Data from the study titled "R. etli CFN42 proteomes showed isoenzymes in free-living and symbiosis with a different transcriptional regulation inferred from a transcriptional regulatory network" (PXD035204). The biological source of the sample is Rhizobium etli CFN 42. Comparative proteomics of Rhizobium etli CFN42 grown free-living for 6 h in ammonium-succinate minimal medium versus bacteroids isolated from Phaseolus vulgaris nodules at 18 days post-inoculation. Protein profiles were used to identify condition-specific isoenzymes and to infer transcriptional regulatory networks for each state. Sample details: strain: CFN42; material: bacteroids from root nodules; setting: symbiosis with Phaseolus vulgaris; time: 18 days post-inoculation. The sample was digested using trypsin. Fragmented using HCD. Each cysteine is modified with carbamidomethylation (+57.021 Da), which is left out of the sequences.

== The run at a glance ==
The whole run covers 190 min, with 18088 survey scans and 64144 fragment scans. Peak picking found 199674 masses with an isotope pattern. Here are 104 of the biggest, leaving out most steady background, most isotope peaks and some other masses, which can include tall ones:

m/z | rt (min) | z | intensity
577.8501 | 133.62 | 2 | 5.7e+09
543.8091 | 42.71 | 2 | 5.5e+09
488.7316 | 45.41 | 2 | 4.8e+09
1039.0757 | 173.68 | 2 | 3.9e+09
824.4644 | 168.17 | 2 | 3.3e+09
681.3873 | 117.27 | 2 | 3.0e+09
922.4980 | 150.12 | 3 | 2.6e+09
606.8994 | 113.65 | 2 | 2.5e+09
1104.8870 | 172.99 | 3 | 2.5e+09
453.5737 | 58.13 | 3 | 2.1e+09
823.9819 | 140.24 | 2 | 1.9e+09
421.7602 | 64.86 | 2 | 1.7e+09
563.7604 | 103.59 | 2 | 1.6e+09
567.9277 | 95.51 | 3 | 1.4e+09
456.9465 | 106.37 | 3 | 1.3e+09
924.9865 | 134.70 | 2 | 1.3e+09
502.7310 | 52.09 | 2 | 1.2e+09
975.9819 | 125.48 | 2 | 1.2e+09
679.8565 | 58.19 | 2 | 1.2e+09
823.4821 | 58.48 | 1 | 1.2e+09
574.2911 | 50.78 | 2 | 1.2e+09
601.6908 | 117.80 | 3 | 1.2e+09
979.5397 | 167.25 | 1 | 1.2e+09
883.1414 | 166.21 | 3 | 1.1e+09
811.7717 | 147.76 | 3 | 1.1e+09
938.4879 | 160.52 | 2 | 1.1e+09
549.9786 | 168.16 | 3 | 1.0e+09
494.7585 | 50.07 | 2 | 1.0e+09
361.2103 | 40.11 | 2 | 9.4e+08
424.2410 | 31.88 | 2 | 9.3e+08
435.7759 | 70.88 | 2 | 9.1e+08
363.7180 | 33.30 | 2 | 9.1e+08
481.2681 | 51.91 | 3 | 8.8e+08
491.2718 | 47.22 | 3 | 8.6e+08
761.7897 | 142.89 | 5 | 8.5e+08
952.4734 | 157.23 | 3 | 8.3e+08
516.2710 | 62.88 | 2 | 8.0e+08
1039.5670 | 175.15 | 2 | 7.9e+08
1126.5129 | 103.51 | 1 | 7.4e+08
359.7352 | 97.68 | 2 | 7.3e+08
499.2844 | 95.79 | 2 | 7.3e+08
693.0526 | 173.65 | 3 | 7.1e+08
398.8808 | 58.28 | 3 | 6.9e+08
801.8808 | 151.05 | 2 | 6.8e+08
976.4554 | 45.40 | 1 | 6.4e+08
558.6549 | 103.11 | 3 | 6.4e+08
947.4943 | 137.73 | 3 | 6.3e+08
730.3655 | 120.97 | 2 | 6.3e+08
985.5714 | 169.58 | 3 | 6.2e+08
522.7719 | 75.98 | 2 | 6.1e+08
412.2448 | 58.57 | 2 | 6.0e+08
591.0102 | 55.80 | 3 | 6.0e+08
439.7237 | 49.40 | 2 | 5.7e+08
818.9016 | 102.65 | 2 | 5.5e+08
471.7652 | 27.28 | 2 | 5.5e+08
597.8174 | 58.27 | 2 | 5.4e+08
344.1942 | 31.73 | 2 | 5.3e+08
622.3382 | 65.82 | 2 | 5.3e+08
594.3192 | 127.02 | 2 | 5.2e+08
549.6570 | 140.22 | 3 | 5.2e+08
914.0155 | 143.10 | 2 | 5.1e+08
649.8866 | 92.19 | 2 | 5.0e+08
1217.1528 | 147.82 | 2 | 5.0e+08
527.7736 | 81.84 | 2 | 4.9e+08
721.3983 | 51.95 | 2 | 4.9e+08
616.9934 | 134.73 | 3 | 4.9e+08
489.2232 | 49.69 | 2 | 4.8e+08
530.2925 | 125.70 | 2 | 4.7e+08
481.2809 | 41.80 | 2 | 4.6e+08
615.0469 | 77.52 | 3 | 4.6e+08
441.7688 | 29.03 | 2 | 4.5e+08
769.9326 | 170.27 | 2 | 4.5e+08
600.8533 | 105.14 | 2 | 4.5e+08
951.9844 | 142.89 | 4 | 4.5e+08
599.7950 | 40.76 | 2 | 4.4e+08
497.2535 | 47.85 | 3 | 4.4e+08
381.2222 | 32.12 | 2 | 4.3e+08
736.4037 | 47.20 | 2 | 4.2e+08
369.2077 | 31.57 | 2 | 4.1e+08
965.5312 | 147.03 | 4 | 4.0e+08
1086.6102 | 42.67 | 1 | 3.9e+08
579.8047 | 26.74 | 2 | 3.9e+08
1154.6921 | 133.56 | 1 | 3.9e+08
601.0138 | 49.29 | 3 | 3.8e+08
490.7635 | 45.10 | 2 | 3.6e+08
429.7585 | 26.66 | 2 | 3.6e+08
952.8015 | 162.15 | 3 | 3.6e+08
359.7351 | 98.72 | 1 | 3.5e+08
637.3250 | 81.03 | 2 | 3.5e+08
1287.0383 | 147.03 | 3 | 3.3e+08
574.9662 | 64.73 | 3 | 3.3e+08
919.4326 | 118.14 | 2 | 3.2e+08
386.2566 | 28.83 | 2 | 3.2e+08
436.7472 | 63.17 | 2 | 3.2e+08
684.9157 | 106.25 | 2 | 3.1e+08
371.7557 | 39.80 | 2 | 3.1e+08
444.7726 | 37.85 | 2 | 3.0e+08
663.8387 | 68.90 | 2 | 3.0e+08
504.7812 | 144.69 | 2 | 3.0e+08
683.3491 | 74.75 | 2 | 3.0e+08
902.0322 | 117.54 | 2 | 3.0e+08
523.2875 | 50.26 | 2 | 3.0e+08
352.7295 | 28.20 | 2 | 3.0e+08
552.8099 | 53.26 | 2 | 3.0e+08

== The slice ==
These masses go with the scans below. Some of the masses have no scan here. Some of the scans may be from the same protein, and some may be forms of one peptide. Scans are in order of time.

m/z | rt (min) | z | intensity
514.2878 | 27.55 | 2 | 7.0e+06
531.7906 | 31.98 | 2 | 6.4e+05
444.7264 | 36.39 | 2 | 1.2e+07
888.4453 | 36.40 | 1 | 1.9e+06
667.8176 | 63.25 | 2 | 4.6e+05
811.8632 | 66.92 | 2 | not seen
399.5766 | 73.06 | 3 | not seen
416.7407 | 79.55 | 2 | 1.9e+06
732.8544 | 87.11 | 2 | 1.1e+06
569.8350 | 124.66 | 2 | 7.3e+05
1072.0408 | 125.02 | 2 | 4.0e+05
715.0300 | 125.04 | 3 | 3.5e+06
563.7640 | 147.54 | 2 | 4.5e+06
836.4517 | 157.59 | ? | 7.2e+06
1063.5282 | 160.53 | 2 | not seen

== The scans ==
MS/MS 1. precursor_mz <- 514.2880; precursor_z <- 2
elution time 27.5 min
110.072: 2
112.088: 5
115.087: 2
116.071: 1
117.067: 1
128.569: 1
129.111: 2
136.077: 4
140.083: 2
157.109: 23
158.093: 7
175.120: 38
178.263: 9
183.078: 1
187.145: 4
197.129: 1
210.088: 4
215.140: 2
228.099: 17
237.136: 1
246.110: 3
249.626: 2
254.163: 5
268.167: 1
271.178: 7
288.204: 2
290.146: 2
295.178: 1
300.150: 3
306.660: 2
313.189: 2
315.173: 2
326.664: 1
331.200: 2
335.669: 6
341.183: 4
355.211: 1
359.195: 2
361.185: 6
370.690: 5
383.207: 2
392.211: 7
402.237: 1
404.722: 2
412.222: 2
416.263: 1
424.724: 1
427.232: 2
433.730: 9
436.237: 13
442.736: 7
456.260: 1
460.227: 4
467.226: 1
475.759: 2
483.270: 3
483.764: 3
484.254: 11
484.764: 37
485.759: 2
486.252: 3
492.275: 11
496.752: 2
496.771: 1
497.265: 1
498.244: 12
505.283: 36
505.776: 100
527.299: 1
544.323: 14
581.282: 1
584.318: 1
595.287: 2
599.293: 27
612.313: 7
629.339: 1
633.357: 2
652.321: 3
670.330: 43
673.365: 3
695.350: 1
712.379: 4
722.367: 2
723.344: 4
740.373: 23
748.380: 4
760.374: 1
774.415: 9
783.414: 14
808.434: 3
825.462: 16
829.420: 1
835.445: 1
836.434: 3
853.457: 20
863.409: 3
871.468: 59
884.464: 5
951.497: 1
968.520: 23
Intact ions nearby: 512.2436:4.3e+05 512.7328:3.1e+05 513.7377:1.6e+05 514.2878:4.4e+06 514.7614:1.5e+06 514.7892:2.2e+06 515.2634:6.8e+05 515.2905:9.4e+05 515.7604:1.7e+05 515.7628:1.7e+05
Interpretation: RPTEQQIR, firm
From: tRNA pseudouridine synthase B (truB, Q2KDZ7)
Assigned peaks: 175.120 y1, 288.204 y2, 416.263 y3, 544.323 y4, 673.365 y5, 774.415 y6, 871.468 y7, 436.237 y7^2, 254.163 b2, 355.211 b3, 484.254 b4, 612.313 b5, 306.660 b5^2, 740.373 b6, 370.690 b6^2, 853.457 b7, 427.232 b7^2, 157.109 y1-18, 158.093 y1-17, 271.178 y2-17, 527.299 y4-17, 237.136 b2-17, 467.226 b4-17, 595.287 b5-17, 722.367 b6-18, 723.344 b6-17, 835.445 b7-18, 836.434 b7-17, 456.260 a4, 584.318 a5, 712.379 a6, 825.462 a7, 505.283 precursor-18^2, 505.776 precursor-17^2, 112.088 imm(R-17)

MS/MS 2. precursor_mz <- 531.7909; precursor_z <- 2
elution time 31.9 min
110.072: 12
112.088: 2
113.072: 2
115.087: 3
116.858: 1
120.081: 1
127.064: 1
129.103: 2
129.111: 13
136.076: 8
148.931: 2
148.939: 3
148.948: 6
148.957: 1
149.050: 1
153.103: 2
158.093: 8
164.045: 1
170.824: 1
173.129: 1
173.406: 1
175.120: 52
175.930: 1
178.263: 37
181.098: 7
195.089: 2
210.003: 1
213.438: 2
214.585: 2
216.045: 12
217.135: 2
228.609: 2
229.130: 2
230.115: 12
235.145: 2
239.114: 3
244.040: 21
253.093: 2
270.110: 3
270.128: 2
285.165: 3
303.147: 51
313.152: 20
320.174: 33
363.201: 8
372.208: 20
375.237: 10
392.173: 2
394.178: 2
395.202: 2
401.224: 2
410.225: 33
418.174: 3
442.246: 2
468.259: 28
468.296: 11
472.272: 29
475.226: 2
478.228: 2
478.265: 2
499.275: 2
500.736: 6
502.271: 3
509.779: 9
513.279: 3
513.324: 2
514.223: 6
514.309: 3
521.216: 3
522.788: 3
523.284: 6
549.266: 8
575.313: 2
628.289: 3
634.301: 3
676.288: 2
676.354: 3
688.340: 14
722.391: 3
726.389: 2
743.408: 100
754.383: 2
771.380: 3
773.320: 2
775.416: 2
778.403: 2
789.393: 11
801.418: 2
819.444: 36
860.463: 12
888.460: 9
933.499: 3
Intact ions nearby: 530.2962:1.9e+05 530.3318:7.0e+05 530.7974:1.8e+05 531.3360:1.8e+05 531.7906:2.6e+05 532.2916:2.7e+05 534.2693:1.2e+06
Interpretation: YRPAAETVR, good
From: Glycoside hydrolase protein (lyc, Q2K6A0)
Assigned peaks: 175.120 y1, 375.237 y3, 575.313 y5, 743.408 y7, 372.208 y7^2, 320.174 b2, 688.340 b6, 789.393 b7, 395.202 b7^2, 888.460 b8, 158.093 y1-17, 363.201 y7-18^2, 303.147 b2-17, 771.380 b7-18, 860.463 a8, 522.788 precursor-18^2, 112.088 imm(R-17), 136.076 imm(Y)

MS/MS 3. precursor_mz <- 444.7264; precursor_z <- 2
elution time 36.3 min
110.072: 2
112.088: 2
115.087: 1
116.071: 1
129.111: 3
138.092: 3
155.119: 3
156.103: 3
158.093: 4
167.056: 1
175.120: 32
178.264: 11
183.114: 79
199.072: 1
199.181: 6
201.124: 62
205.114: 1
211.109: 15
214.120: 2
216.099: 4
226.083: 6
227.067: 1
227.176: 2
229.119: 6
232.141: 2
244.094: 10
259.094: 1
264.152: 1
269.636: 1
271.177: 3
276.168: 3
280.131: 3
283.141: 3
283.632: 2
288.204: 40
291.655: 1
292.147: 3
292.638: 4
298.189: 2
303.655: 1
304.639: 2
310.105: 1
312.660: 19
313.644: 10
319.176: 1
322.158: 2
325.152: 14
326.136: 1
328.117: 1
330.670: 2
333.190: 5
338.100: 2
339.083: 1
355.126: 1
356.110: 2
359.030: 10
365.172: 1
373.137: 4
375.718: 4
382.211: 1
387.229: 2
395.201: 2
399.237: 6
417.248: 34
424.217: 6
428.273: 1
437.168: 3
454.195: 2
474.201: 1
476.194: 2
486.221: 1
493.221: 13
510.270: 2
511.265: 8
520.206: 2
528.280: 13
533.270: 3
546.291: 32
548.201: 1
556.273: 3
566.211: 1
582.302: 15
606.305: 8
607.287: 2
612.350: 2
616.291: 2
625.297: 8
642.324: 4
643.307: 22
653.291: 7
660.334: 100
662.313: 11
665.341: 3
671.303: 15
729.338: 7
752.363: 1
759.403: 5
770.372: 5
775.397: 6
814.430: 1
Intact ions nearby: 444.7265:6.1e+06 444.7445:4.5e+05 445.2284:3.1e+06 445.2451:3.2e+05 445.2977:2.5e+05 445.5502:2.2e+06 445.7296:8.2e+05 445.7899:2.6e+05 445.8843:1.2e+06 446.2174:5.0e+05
Interpretation: EVNEELR, firm
From: Ancillary SecYEG translocon subunit (RHE_CH03109, Q2K5L1)
Assigned peaks: 175.120 y1, 288.204 y2, 417.248 y3, 546.291 y4, 660.334 y5, 330.670 y5^2, 759.403 y6, 229.119 b2, 158.093 y1-17, 271.177 y2-17, 399.237 y3-18, 528.280 y4-18, 642.324 y5-18, 643.307 y5-17, 322.158 y5-17^2, 211.109 b2-18, 325.152 b3-18, 326.136 b3-17, 454.195 b4-18, 201.124 a2, 214.120 internal VN, 216.099 internal NE-28, 226.083 internal NE-18, 244.094 internal NE, 259.094 internal EE, 355.126 internal NEE-18, 373.137 internal NEE, 486.221 internal NEEL, 112.088 imm(R-17)
Apparently also in the isolation window: AARPDAM[Oxidation]ICTGR (3+), giving 232.141 y2, 333.190 y3, 493.221 y4, 511.265 b5, 582.302 b6, 606.305 y5, 729.338 b7

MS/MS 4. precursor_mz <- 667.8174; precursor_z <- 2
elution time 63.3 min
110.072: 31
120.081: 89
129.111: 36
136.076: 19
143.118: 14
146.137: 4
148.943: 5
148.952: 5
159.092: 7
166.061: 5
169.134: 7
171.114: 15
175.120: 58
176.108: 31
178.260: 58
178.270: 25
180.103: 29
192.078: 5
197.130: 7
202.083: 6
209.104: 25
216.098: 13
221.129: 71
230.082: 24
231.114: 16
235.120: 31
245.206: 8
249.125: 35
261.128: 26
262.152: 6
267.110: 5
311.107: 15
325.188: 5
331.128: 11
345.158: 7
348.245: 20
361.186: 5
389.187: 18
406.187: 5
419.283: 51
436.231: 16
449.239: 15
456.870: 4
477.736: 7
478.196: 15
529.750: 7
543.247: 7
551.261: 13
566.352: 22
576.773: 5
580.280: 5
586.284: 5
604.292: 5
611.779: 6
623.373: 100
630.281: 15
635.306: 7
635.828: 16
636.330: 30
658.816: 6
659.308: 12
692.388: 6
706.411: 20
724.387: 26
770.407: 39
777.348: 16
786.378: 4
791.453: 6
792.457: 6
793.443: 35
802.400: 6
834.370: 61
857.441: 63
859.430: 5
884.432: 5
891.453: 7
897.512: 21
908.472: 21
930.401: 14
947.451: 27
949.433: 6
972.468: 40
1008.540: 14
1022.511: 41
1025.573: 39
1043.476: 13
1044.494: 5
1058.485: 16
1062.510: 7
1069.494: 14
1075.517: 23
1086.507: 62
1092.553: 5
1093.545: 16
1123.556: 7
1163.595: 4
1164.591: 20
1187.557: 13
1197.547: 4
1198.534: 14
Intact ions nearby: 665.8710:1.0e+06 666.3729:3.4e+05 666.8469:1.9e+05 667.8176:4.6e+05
Interpretation: none found

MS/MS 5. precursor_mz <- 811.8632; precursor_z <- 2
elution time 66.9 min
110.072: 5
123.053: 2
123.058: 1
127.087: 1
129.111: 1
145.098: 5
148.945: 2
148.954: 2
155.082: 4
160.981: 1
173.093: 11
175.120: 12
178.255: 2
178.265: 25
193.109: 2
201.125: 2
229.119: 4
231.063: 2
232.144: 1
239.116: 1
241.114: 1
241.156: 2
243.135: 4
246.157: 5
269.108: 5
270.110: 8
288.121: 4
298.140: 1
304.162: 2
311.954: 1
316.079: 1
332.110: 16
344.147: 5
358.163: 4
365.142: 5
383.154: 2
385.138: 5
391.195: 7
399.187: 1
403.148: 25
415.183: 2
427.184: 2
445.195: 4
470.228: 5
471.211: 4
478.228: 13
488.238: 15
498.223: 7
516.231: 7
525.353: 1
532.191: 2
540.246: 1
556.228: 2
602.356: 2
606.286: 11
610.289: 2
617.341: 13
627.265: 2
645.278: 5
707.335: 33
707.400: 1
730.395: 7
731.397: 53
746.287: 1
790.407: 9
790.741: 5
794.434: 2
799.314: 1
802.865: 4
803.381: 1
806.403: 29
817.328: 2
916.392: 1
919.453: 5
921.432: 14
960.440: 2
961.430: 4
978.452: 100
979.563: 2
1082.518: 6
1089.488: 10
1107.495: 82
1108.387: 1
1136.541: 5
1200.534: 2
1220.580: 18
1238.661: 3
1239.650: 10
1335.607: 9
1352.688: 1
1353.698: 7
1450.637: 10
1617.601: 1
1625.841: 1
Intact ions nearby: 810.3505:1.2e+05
Interpretation: ATDDLEGDVTQSSER, firm
From: tRNA pseudouridine synthase B (truB, Q2KDZ7)
Assigned peaks: 175.120 y1, 304.162 y2, 391.195 y3, 478.228 y4, 606.286 y5, 707.335 y6, 806.403 y7, 921.432 y8, 978.452 y9, 1107.495 y10, 1220.580 y11, 1335.607 y12, 1450.637 y13, 173.093 b2, 288.121 b3, 403.148 b4, 516.231 b5, 645.278 b6, 817.328 b8, 916.392 b9, 960.440 y9-18, 961.430 y9-17, 1089.488 y10-18, 155.082 b2-18, 270.110 b3-18, 385.138 b4-18, 498.223 b5-18, 627.265 b6-18, 799.314 b8-18, 145.098 a2, 488.238 a5, 802.865 precursor-18^2, 201.125 internal VT, 229.119 internal DL, 231.063 internal DD, 243.135 internal LE, 332.110 internal TDD, 344.147 internal DDL, 358.163 internal DLE, 415.183 internal DLEG, 445.195 internal TDDL

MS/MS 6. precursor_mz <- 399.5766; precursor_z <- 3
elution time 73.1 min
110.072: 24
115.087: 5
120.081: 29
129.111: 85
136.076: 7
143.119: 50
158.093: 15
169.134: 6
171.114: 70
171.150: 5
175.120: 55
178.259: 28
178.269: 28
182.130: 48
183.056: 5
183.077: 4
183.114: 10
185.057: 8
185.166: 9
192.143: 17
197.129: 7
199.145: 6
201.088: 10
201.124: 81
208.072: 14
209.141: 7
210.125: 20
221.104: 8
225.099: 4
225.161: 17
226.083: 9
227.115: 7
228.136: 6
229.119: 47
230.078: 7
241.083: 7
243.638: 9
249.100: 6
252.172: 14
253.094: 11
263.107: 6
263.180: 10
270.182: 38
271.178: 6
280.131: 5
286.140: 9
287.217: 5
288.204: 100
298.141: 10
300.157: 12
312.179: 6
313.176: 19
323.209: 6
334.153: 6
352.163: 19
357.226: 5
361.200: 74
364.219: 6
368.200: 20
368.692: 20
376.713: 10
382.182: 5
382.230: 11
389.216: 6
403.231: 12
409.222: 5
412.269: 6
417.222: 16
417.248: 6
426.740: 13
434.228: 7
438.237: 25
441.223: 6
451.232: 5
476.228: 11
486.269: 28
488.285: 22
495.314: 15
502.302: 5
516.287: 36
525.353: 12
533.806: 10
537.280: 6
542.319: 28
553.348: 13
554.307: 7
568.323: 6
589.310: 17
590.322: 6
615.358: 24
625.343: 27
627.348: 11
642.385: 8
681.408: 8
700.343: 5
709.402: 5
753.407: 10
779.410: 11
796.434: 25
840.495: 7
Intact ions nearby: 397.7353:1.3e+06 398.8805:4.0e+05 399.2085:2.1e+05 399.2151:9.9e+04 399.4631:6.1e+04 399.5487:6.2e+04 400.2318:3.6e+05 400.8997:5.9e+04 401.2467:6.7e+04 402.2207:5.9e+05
Interpretation: LSRPVQLDLR, firm
From: Hypothetical conserved protein (RHE_PF00105, Q2JZI8)
Assigned peaks: 175.120 y1, 288.204 y2, 403.231 y3, 840.495 y7, 542.319 y9^2, 201.124 b2, 357.226 b3, 553.348 b5, 681.408 b6, 158.093 y1-17, 271.178 y2-17, 627.348 y5-17, 533.806 y9-17^2, 183.114 b2-18, 525.353 a5

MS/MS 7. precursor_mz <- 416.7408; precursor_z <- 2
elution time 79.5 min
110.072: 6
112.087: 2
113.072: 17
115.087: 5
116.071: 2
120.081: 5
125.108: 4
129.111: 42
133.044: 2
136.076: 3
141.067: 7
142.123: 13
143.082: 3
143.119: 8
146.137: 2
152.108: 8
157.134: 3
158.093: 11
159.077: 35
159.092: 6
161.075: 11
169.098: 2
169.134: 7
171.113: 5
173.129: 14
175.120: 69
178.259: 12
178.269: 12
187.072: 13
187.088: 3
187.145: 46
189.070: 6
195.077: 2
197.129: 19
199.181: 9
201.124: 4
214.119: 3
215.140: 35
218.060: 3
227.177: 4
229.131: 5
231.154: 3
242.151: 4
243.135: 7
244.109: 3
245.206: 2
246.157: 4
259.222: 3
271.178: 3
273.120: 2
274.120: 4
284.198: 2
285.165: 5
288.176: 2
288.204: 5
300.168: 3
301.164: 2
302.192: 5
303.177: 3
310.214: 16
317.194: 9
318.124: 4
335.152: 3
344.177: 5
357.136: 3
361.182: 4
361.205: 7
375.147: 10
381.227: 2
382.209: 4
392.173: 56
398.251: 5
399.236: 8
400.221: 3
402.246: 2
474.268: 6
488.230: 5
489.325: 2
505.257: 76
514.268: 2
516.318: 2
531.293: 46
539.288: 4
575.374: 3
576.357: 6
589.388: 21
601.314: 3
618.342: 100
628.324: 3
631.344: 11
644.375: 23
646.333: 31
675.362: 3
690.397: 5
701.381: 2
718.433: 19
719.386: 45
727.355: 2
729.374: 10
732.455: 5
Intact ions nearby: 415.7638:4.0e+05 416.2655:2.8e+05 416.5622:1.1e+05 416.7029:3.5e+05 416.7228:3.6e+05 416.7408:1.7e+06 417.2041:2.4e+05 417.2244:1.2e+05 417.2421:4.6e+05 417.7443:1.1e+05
Interpretation: LTLLGCR, firm
From: tRNA pseudouridine synthase B (truB, Q2KDZ7)
Assigned peaks: 175.120 y1, 335.152 y2, 392.173 y3, 505.257 y4, 618.342 y5, 719.386 y6, 215.140 b2, 158.093 y1-17, 318.124 y2-17, 375.147 y3-17, 488.230 y4-17, 601.314 y5-17, 301.164 y5-17^2, 701.381 y6-18, 197.129 b2-18, 310.214 b3-18, 187.145 a2, 143.119 internal LG-28, 171.113 internal LG, 199.181 internal LL-28, 218.060 internal GC, 227.177 internal LL, 284.198 internal LLG, 112.087 imm(R-17), 133.044 imm(C(cam))

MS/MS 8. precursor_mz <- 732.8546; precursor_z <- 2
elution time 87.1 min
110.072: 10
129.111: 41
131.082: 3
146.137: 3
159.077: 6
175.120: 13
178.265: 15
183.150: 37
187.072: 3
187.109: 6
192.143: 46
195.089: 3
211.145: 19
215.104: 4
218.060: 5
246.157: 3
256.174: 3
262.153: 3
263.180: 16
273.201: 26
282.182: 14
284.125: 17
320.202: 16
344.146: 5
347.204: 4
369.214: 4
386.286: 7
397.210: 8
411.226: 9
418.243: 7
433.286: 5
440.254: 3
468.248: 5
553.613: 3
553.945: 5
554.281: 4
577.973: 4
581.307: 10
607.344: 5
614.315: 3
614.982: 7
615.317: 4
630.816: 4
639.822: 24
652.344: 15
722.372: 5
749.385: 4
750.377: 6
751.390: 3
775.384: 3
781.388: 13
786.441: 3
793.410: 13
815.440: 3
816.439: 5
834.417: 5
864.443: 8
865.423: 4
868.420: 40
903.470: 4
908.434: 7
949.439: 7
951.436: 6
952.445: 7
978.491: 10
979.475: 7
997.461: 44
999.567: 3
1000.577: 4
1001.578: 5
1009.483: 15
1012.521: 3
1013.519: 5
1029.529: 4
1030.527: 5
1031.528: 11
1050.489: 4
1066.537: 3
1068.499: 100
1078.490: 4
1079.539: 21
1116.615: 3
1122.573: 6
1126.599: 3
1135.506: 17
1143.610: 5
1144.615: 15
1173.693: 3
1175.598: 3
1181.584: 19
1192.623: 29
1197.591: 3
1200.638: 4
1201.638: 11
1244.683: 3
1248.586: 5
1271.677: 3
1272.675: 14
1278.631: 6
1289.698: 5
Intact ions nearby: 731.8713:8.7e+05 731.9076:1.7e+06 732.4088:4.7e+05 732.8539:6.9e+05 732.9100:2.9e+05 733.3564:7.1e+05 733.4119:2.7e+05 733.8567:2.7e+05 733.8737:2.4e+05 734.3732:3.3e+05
Interpretation: DAPIAESEAYATAR, firm
From: tRNA pseudouridine synthase B (truB, Q2KDZ7)
Assigned peaks: 175.120 y1, 246.157 y2, 347.204 y3, 418.243 y4, 581.307 y5, 652.344 y6, 781.388 y7, 868.420 y8, 997.461 y9, 1068.499 y10, 1181.584 y11, 1278.631 y12, 639.822 y12^2, 187.072 b2, 284.125 b3, 397.210 b4, 468.248 b5, 1050.489 y10-18, 630.816 y12-18^2, 159.077 a2, 369.214 a4, 440.254 a5, 282.182 internal API, 411.226 internal PIAE

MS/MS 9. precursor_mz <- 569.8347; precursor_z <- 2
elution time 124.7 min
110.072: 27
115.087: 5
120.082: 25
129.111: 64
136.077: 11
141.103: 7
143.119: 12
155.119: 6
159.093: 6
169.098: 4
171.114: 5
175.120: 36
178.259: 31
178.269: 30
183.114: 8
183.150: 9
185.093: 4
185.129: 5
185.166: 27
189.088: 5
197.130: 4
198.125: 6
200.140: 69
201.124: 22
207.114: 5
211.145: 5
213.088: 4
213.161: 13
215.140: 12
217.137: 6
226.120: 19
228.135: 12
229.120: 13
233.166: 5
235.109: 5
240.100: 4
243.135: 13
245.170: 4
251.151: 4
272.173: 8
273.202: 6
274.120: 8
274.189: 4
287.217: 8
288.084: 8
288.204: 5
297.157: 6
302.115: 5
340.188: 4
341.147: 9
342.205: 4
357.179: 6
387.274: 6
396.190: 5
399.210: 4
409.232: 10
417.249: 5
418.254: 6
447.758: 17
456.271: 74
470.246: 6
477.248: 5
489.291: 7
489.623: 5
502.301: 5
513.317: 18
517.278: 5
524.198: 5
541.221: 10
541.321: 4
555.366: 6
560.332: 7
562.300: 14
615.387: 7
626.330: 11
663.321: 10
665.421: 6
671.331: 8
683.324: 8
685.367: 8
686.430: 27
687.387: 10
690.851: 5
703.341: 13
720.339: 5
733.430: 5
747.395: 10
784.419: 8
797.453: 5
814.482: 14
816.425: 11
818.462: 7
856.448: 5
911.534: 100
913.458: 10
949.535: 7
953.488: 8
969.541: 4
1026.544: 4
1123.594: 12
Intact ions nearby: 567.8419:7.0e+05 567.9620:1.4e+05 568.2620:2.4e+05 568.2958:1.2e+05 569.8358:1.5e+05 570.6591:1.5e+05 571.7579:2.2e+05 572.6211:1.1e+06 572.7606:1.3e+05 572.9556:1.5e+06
Interpretation: NIPQALDVLR, firm
From: Probable zinc-binding dehydrogenase protein (RHE_PC00217, Q2K1R1)
Assigned peaks: 175.120 y1, 288.204 y2, 387.274 y3, 502.301 y4, 615.387 y5, 814.482 y7, 911.534 y8, 456.271 y8^2, 228.135 b2, 797.453 y7-17, 447.758 y8-17^2, 200.140 a2, 297.157 internal PQA

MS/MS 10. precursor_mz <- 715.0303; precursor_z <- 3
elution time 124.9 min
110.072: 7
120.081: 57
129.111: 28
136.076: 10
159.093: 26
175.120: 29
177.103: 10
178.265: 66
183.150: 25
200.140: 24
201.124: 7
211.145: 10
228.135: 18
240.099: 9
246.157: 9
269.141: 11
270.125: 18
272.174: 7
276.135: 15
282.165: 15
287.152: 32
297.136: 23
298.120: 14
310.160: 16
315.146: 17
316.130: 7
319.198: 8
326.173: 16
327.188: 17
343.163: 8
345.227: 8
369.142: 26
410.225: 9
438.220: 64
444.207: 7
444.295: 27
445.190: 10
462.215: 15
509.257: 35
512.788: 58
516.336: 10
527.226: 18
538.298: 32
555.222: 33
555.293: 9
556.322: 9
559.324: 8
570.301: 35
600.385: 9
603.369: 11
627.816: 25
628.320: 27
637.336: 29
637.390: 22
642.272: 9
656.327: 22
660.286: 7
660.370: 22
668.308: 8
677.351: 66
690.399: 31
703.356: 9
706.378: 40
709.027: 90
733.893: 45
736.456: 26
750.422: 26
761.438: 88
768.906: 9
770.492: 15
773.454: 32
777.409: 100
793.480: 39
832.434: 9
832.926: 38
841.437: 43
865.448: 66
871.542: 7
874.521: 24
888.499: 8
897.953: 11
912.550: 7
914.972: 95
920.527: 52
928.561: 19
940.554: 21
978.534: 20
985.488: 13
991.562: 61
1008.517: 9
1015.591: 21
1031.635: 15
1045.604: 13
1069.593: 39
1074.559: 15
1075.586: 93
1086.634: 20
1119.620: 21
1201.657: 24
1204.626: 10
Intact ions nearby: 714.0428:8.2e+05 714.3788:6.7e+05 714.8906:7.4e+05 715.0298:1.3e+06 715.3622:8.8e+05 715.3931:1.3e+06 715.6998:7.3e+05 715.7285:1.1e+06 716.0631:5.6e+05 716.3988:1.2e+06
Interpretation: QWFQSIVDDAGSPRPVANR, firm
From: Ancillary SecYEG translocon subunit (RHE_CH03109, Q2K5L1)
Assigned peaks: 175.120 y1, 556.322 y5, 512.788 y10^2, 570.301 y11^2, 627.816 y12^2, 677.351 y13^2, 733.893 y14^2, 777.409 y15^2, 841.437 y16^2, 914.972 y17^2, 315.146 b2, 462.215 b3, 832.434 y16-18^2, 832.926 y16-17^2, 297.136 b2-18, 298.120 b2-17, 444.207 b3-18, 445.190 b3-17, 660.286 b5-17, 287.152 a2, 709.027 precursor-18^3, 120.081 imm(F), 159.093 imm(W), 628.320 y12^2 iso1

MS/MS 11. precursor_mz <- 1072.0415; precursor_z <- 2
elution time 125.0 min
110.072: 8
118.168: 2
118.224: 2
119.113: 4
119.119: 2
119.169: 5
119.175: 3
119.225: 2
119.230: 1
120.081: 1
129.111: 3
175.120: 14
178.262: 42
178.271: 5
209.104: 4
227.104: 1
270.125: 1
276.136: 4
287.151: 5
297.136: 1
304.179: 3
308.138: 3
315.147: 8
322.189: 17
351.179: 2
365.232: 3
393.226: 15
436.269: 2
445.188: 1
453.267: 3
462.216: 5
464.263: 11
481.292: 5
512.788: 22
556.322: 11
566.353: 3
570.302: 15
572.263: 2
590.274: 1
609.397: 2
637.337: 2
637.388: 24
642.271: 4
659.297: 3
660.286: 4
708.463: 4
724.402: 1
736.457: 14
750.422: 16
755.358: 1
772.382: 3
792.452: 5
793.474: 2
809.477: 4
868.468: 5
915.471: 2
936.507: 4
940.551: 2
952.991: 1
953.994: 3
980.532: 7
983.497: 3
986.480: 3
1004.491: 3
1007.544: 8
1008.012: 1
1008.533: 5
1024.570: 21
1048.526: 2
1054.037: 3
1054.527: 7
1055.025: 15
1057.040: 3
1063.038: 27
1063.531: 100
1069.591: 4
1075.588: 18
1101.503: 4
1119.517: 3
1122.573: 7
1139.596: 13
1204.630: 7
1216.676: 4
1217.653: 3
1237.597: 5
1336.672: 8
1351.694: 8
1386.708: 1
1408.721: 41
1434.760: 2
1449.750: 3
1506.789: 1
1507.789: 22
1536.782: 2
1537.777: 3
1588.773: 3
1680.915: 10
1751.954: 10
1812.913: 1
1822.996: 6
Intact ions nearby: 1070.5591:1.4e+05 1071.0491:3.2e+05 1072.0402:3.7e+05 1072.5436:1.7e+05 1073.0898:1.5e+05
Same neutral mass as scan 10, in a different charge state and at about the same time. Shared peaks include scan 10's b2, b3, y1, y5, y10^2 and y11^2.
Interpretation: QWFQSIVDDAGSPRPVANR, firm
From: Ancillary SecYEG translocon subunit (RHE_CH03109, Q2K5L1)
Assigned peaks: 175.120 y1, 556.322 y5, 809.477 y7, 1024.570 y10, 512.788 y10^2, 1139.596 y11, 570.302 y11^2, 1008.012 y18^2, 315.147 b2, 462.216 b3, 590.274 b4, 1004.491 b8, 1119.517 b9, 792.452 y7-17, 936.507 y9-17, 1007.544 y10-17, 1122.573 y11-17, 1237.597 y12-17, 1336.672 y13-17, 1449.750 y14-17, 1536.782 y15-17, 297.136 b2-18, 445.188 b3-17, 572.263 b4-18, 659.297 b5-18, 660.286 b5-17, 772.382 b6-18, 986.480 b8-18, 1101.503 b9-18, 287.151 a2, 1063.038 precursor-18^2, 1063.531 precursor-17^2, 276.136 internal FQ, 120.081 imm(F), 1537.777 y15-17 iso1

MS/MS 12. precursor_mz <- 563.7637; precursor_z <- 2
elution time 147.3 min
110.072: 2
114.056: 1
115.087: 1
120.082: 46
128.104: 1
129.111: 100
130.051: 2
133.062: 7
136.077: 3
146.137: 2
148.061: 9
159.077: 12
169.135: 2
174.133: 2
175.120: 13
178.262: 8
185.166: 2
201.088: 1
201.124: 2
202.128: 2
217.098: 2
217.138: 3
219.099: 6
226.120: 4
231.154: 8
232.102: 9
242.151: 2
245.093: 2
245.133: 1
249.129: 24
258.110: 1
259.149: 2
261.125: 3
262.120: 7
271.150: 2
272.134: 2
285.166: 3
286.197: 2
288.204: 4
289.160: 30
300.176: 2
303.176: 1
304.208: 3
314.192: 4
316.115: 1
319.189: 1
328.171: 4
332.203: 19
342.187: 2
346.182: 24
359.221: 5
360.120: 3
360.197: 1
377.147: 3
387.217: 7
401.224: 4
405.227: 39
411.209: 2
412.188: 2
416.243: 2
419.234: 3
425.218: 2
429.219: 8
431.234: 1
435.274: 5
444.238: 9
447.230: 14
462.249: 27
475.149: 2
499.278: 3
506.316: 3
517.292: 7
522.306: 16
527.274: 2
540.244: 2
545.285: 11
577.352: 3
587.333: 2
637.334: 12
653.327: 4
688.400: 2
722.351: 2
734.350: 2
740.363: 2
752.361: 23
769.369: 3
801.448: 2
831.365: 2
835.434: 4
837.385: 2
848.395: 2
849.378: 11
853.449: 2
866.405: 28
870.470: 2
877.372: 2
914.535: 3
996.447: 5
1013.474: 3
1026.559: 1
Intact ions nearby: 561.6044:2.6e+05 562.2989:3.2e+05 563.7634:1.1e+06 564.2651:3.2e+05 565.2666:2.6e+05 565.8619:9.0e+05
Interpretation: [Acetyl]-AFNDDSFIR, firm
From: Ancillary SecYEG translocon subunit (RHE_CH03109, Q2K5L1)
Assigned peaks: 175.120 y1, 288.204 y2, 435.274 y3, 522.306 y4, 637.334 y5, 752.361 y6, 866.405 y7, 1013.474 y8, 114.056 b1, 261.125 b2, 734.350 y6-18, 848.395 y7-18, 849.378 y7-17, 996.447 y8-17, 377.147 internal FND, 120.082 imm(F)

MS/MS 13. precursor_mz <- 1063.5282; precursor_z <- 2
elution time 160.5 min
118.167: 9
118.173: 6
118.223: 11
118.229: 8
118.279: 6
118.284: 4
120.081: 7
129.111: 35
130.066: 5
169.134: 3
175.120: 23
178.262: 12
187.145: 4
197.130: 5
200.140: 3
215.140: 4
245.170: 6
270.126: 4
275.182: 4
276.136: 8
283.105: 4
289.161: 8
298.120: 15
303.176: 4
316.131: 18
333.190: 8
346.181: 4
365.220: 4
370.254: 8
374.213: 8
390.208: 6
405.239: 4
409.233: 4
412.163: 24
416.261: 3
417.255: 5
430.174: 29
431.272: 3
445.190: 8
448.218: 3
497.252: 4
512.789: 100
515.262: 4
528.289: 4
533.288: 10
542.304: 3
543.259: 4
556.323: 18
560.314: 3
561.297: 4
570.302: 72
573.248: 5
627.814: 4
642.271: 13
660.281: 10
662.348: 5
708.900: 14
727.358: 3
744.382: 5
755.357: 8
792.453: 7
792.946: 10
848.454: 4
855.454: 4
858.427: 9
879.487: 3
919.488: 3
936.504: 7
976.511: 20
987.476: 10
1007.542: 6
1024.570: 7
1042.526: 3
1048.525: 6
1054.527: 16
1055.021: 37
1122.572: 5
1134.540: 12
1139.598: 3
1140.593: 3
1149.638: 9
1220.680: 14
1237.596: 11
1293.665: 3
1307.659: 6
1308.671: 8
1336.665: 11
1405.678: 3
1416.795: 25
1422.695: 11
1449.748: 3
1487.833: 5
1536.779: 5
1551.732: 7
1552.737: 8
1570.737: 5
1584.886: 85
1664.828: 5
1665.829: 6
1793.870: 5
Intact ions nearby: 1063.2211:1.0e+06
Against scan 11, this peptide measures about 17.03 Da lighter. Shared peaks include that scan's y1, y5, y10, y10^2, y11 and y11^2. Moved by the same mass: scan 11's b2 to 298.120, b3 to 445.190, b4 to 573.248.
Interpretation: [Gln->pyro-Glu]-QWFQSIVDDAGSPRPVANR, firm
From: Ancillary SecYEG translocon subunit (RHE_CH03109, Q2K5L1)
Assigned peaks: 175.120 y1, 289.161 y2, 556.323 y5, 1024.570 y10, 512.789 y10^2, 1139.598 y11, 570.302 y11^2, 627.814 y12^2, 298.120 b2, 445.190 b3, 573.248 b4, 660.281 b5, 1570.737 b14, 792.453 y7-17, 879.487 y8-17, 936.504 y9-17, 1007.542 y10-17, 1122.572 y11-17, 561.297 y11-18^2, 1237.596 y12-17, 1336.665 y13-17, 1449.748 y14-17, 1536.779 y15-17, 642.271 b5-18, 755.357 b6-18, 1552.737 b14-18, 270.126 a2, 1054.527 precursor-18^2, 1055.021 precursor-17^2, 169.134 internal PV-28, 197.130 internal PV, 276.136 internal FQ, 120.081 imm(F), 1140.593 y11 iso1

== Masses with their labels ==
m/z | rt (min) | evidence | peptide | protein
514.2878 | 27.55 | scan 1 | RPTEQQIR | truB
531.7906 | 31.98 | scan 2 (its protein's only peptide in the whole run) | YRPAAETVR | lyc (rests on one peptide)
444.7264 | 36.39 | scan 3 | EVNEELR | Ancillary SecYEG translocon subunit (Q2K5L1)
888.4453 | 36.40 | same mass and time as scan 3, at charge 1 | EVNEELR | Ancillary SecYEG translocon subunit (Q2K5L1)
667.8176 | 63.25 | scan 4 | unassigned | -
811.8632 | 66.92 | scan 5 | ATDDLEGDVTQSSER | truB
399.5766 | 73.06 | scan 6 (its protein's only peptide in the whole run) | LSRPVQLDLR | Hypothetical conserved protein (Q2JZI8) (rests on one peptide)
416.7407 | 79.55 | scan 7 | LTLLGCR | truB
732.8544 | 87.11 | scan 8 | DAPIAESEAYATAR | truB
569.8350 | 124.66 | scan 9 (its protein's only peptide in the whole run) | NIPQALDVLR | Probable zinc-binding dehydrogenase protein (Q2K1R1) (rests on one peptide)
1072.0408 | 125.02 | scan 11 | QWFQSIVDDAGSPRPVANR | Ancillary SecYEG translocon subunit (Q2K5L1)
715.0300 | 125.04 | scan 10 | QWFQSIVDDAGSPRPVANR | Ancillary SecYEG translocon subunit (Q2K5L1)
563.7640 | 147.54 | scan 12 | [Acetyl]-AFNDDSFIR | Ancillary SecYEG translocon subunit (Q2K5L1)
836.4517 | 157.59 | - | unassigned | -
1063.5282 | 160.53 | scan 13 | [Gln->pyro-Glu]-QWFQSIVDDAGSPRPVANR | Ancillary SecYEG translocon subunit (Q2K5L1)

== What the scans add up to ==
- Scans 1, 5, 7 and 8: 4 peptides of tRNA pseudouridine synthase B (truB, Q2KDZ7). These scans cover residues 88-110, 159-165 and 276-289 of its 310 residues.
- Scans 3, 10, 11, 12 and 13: 3 peptides of Ancillary SecYEG translocon subunit (RHE_CH03109, Q2K5L1). These scans cover residues 2-17 and 190-208 of its 227 residues.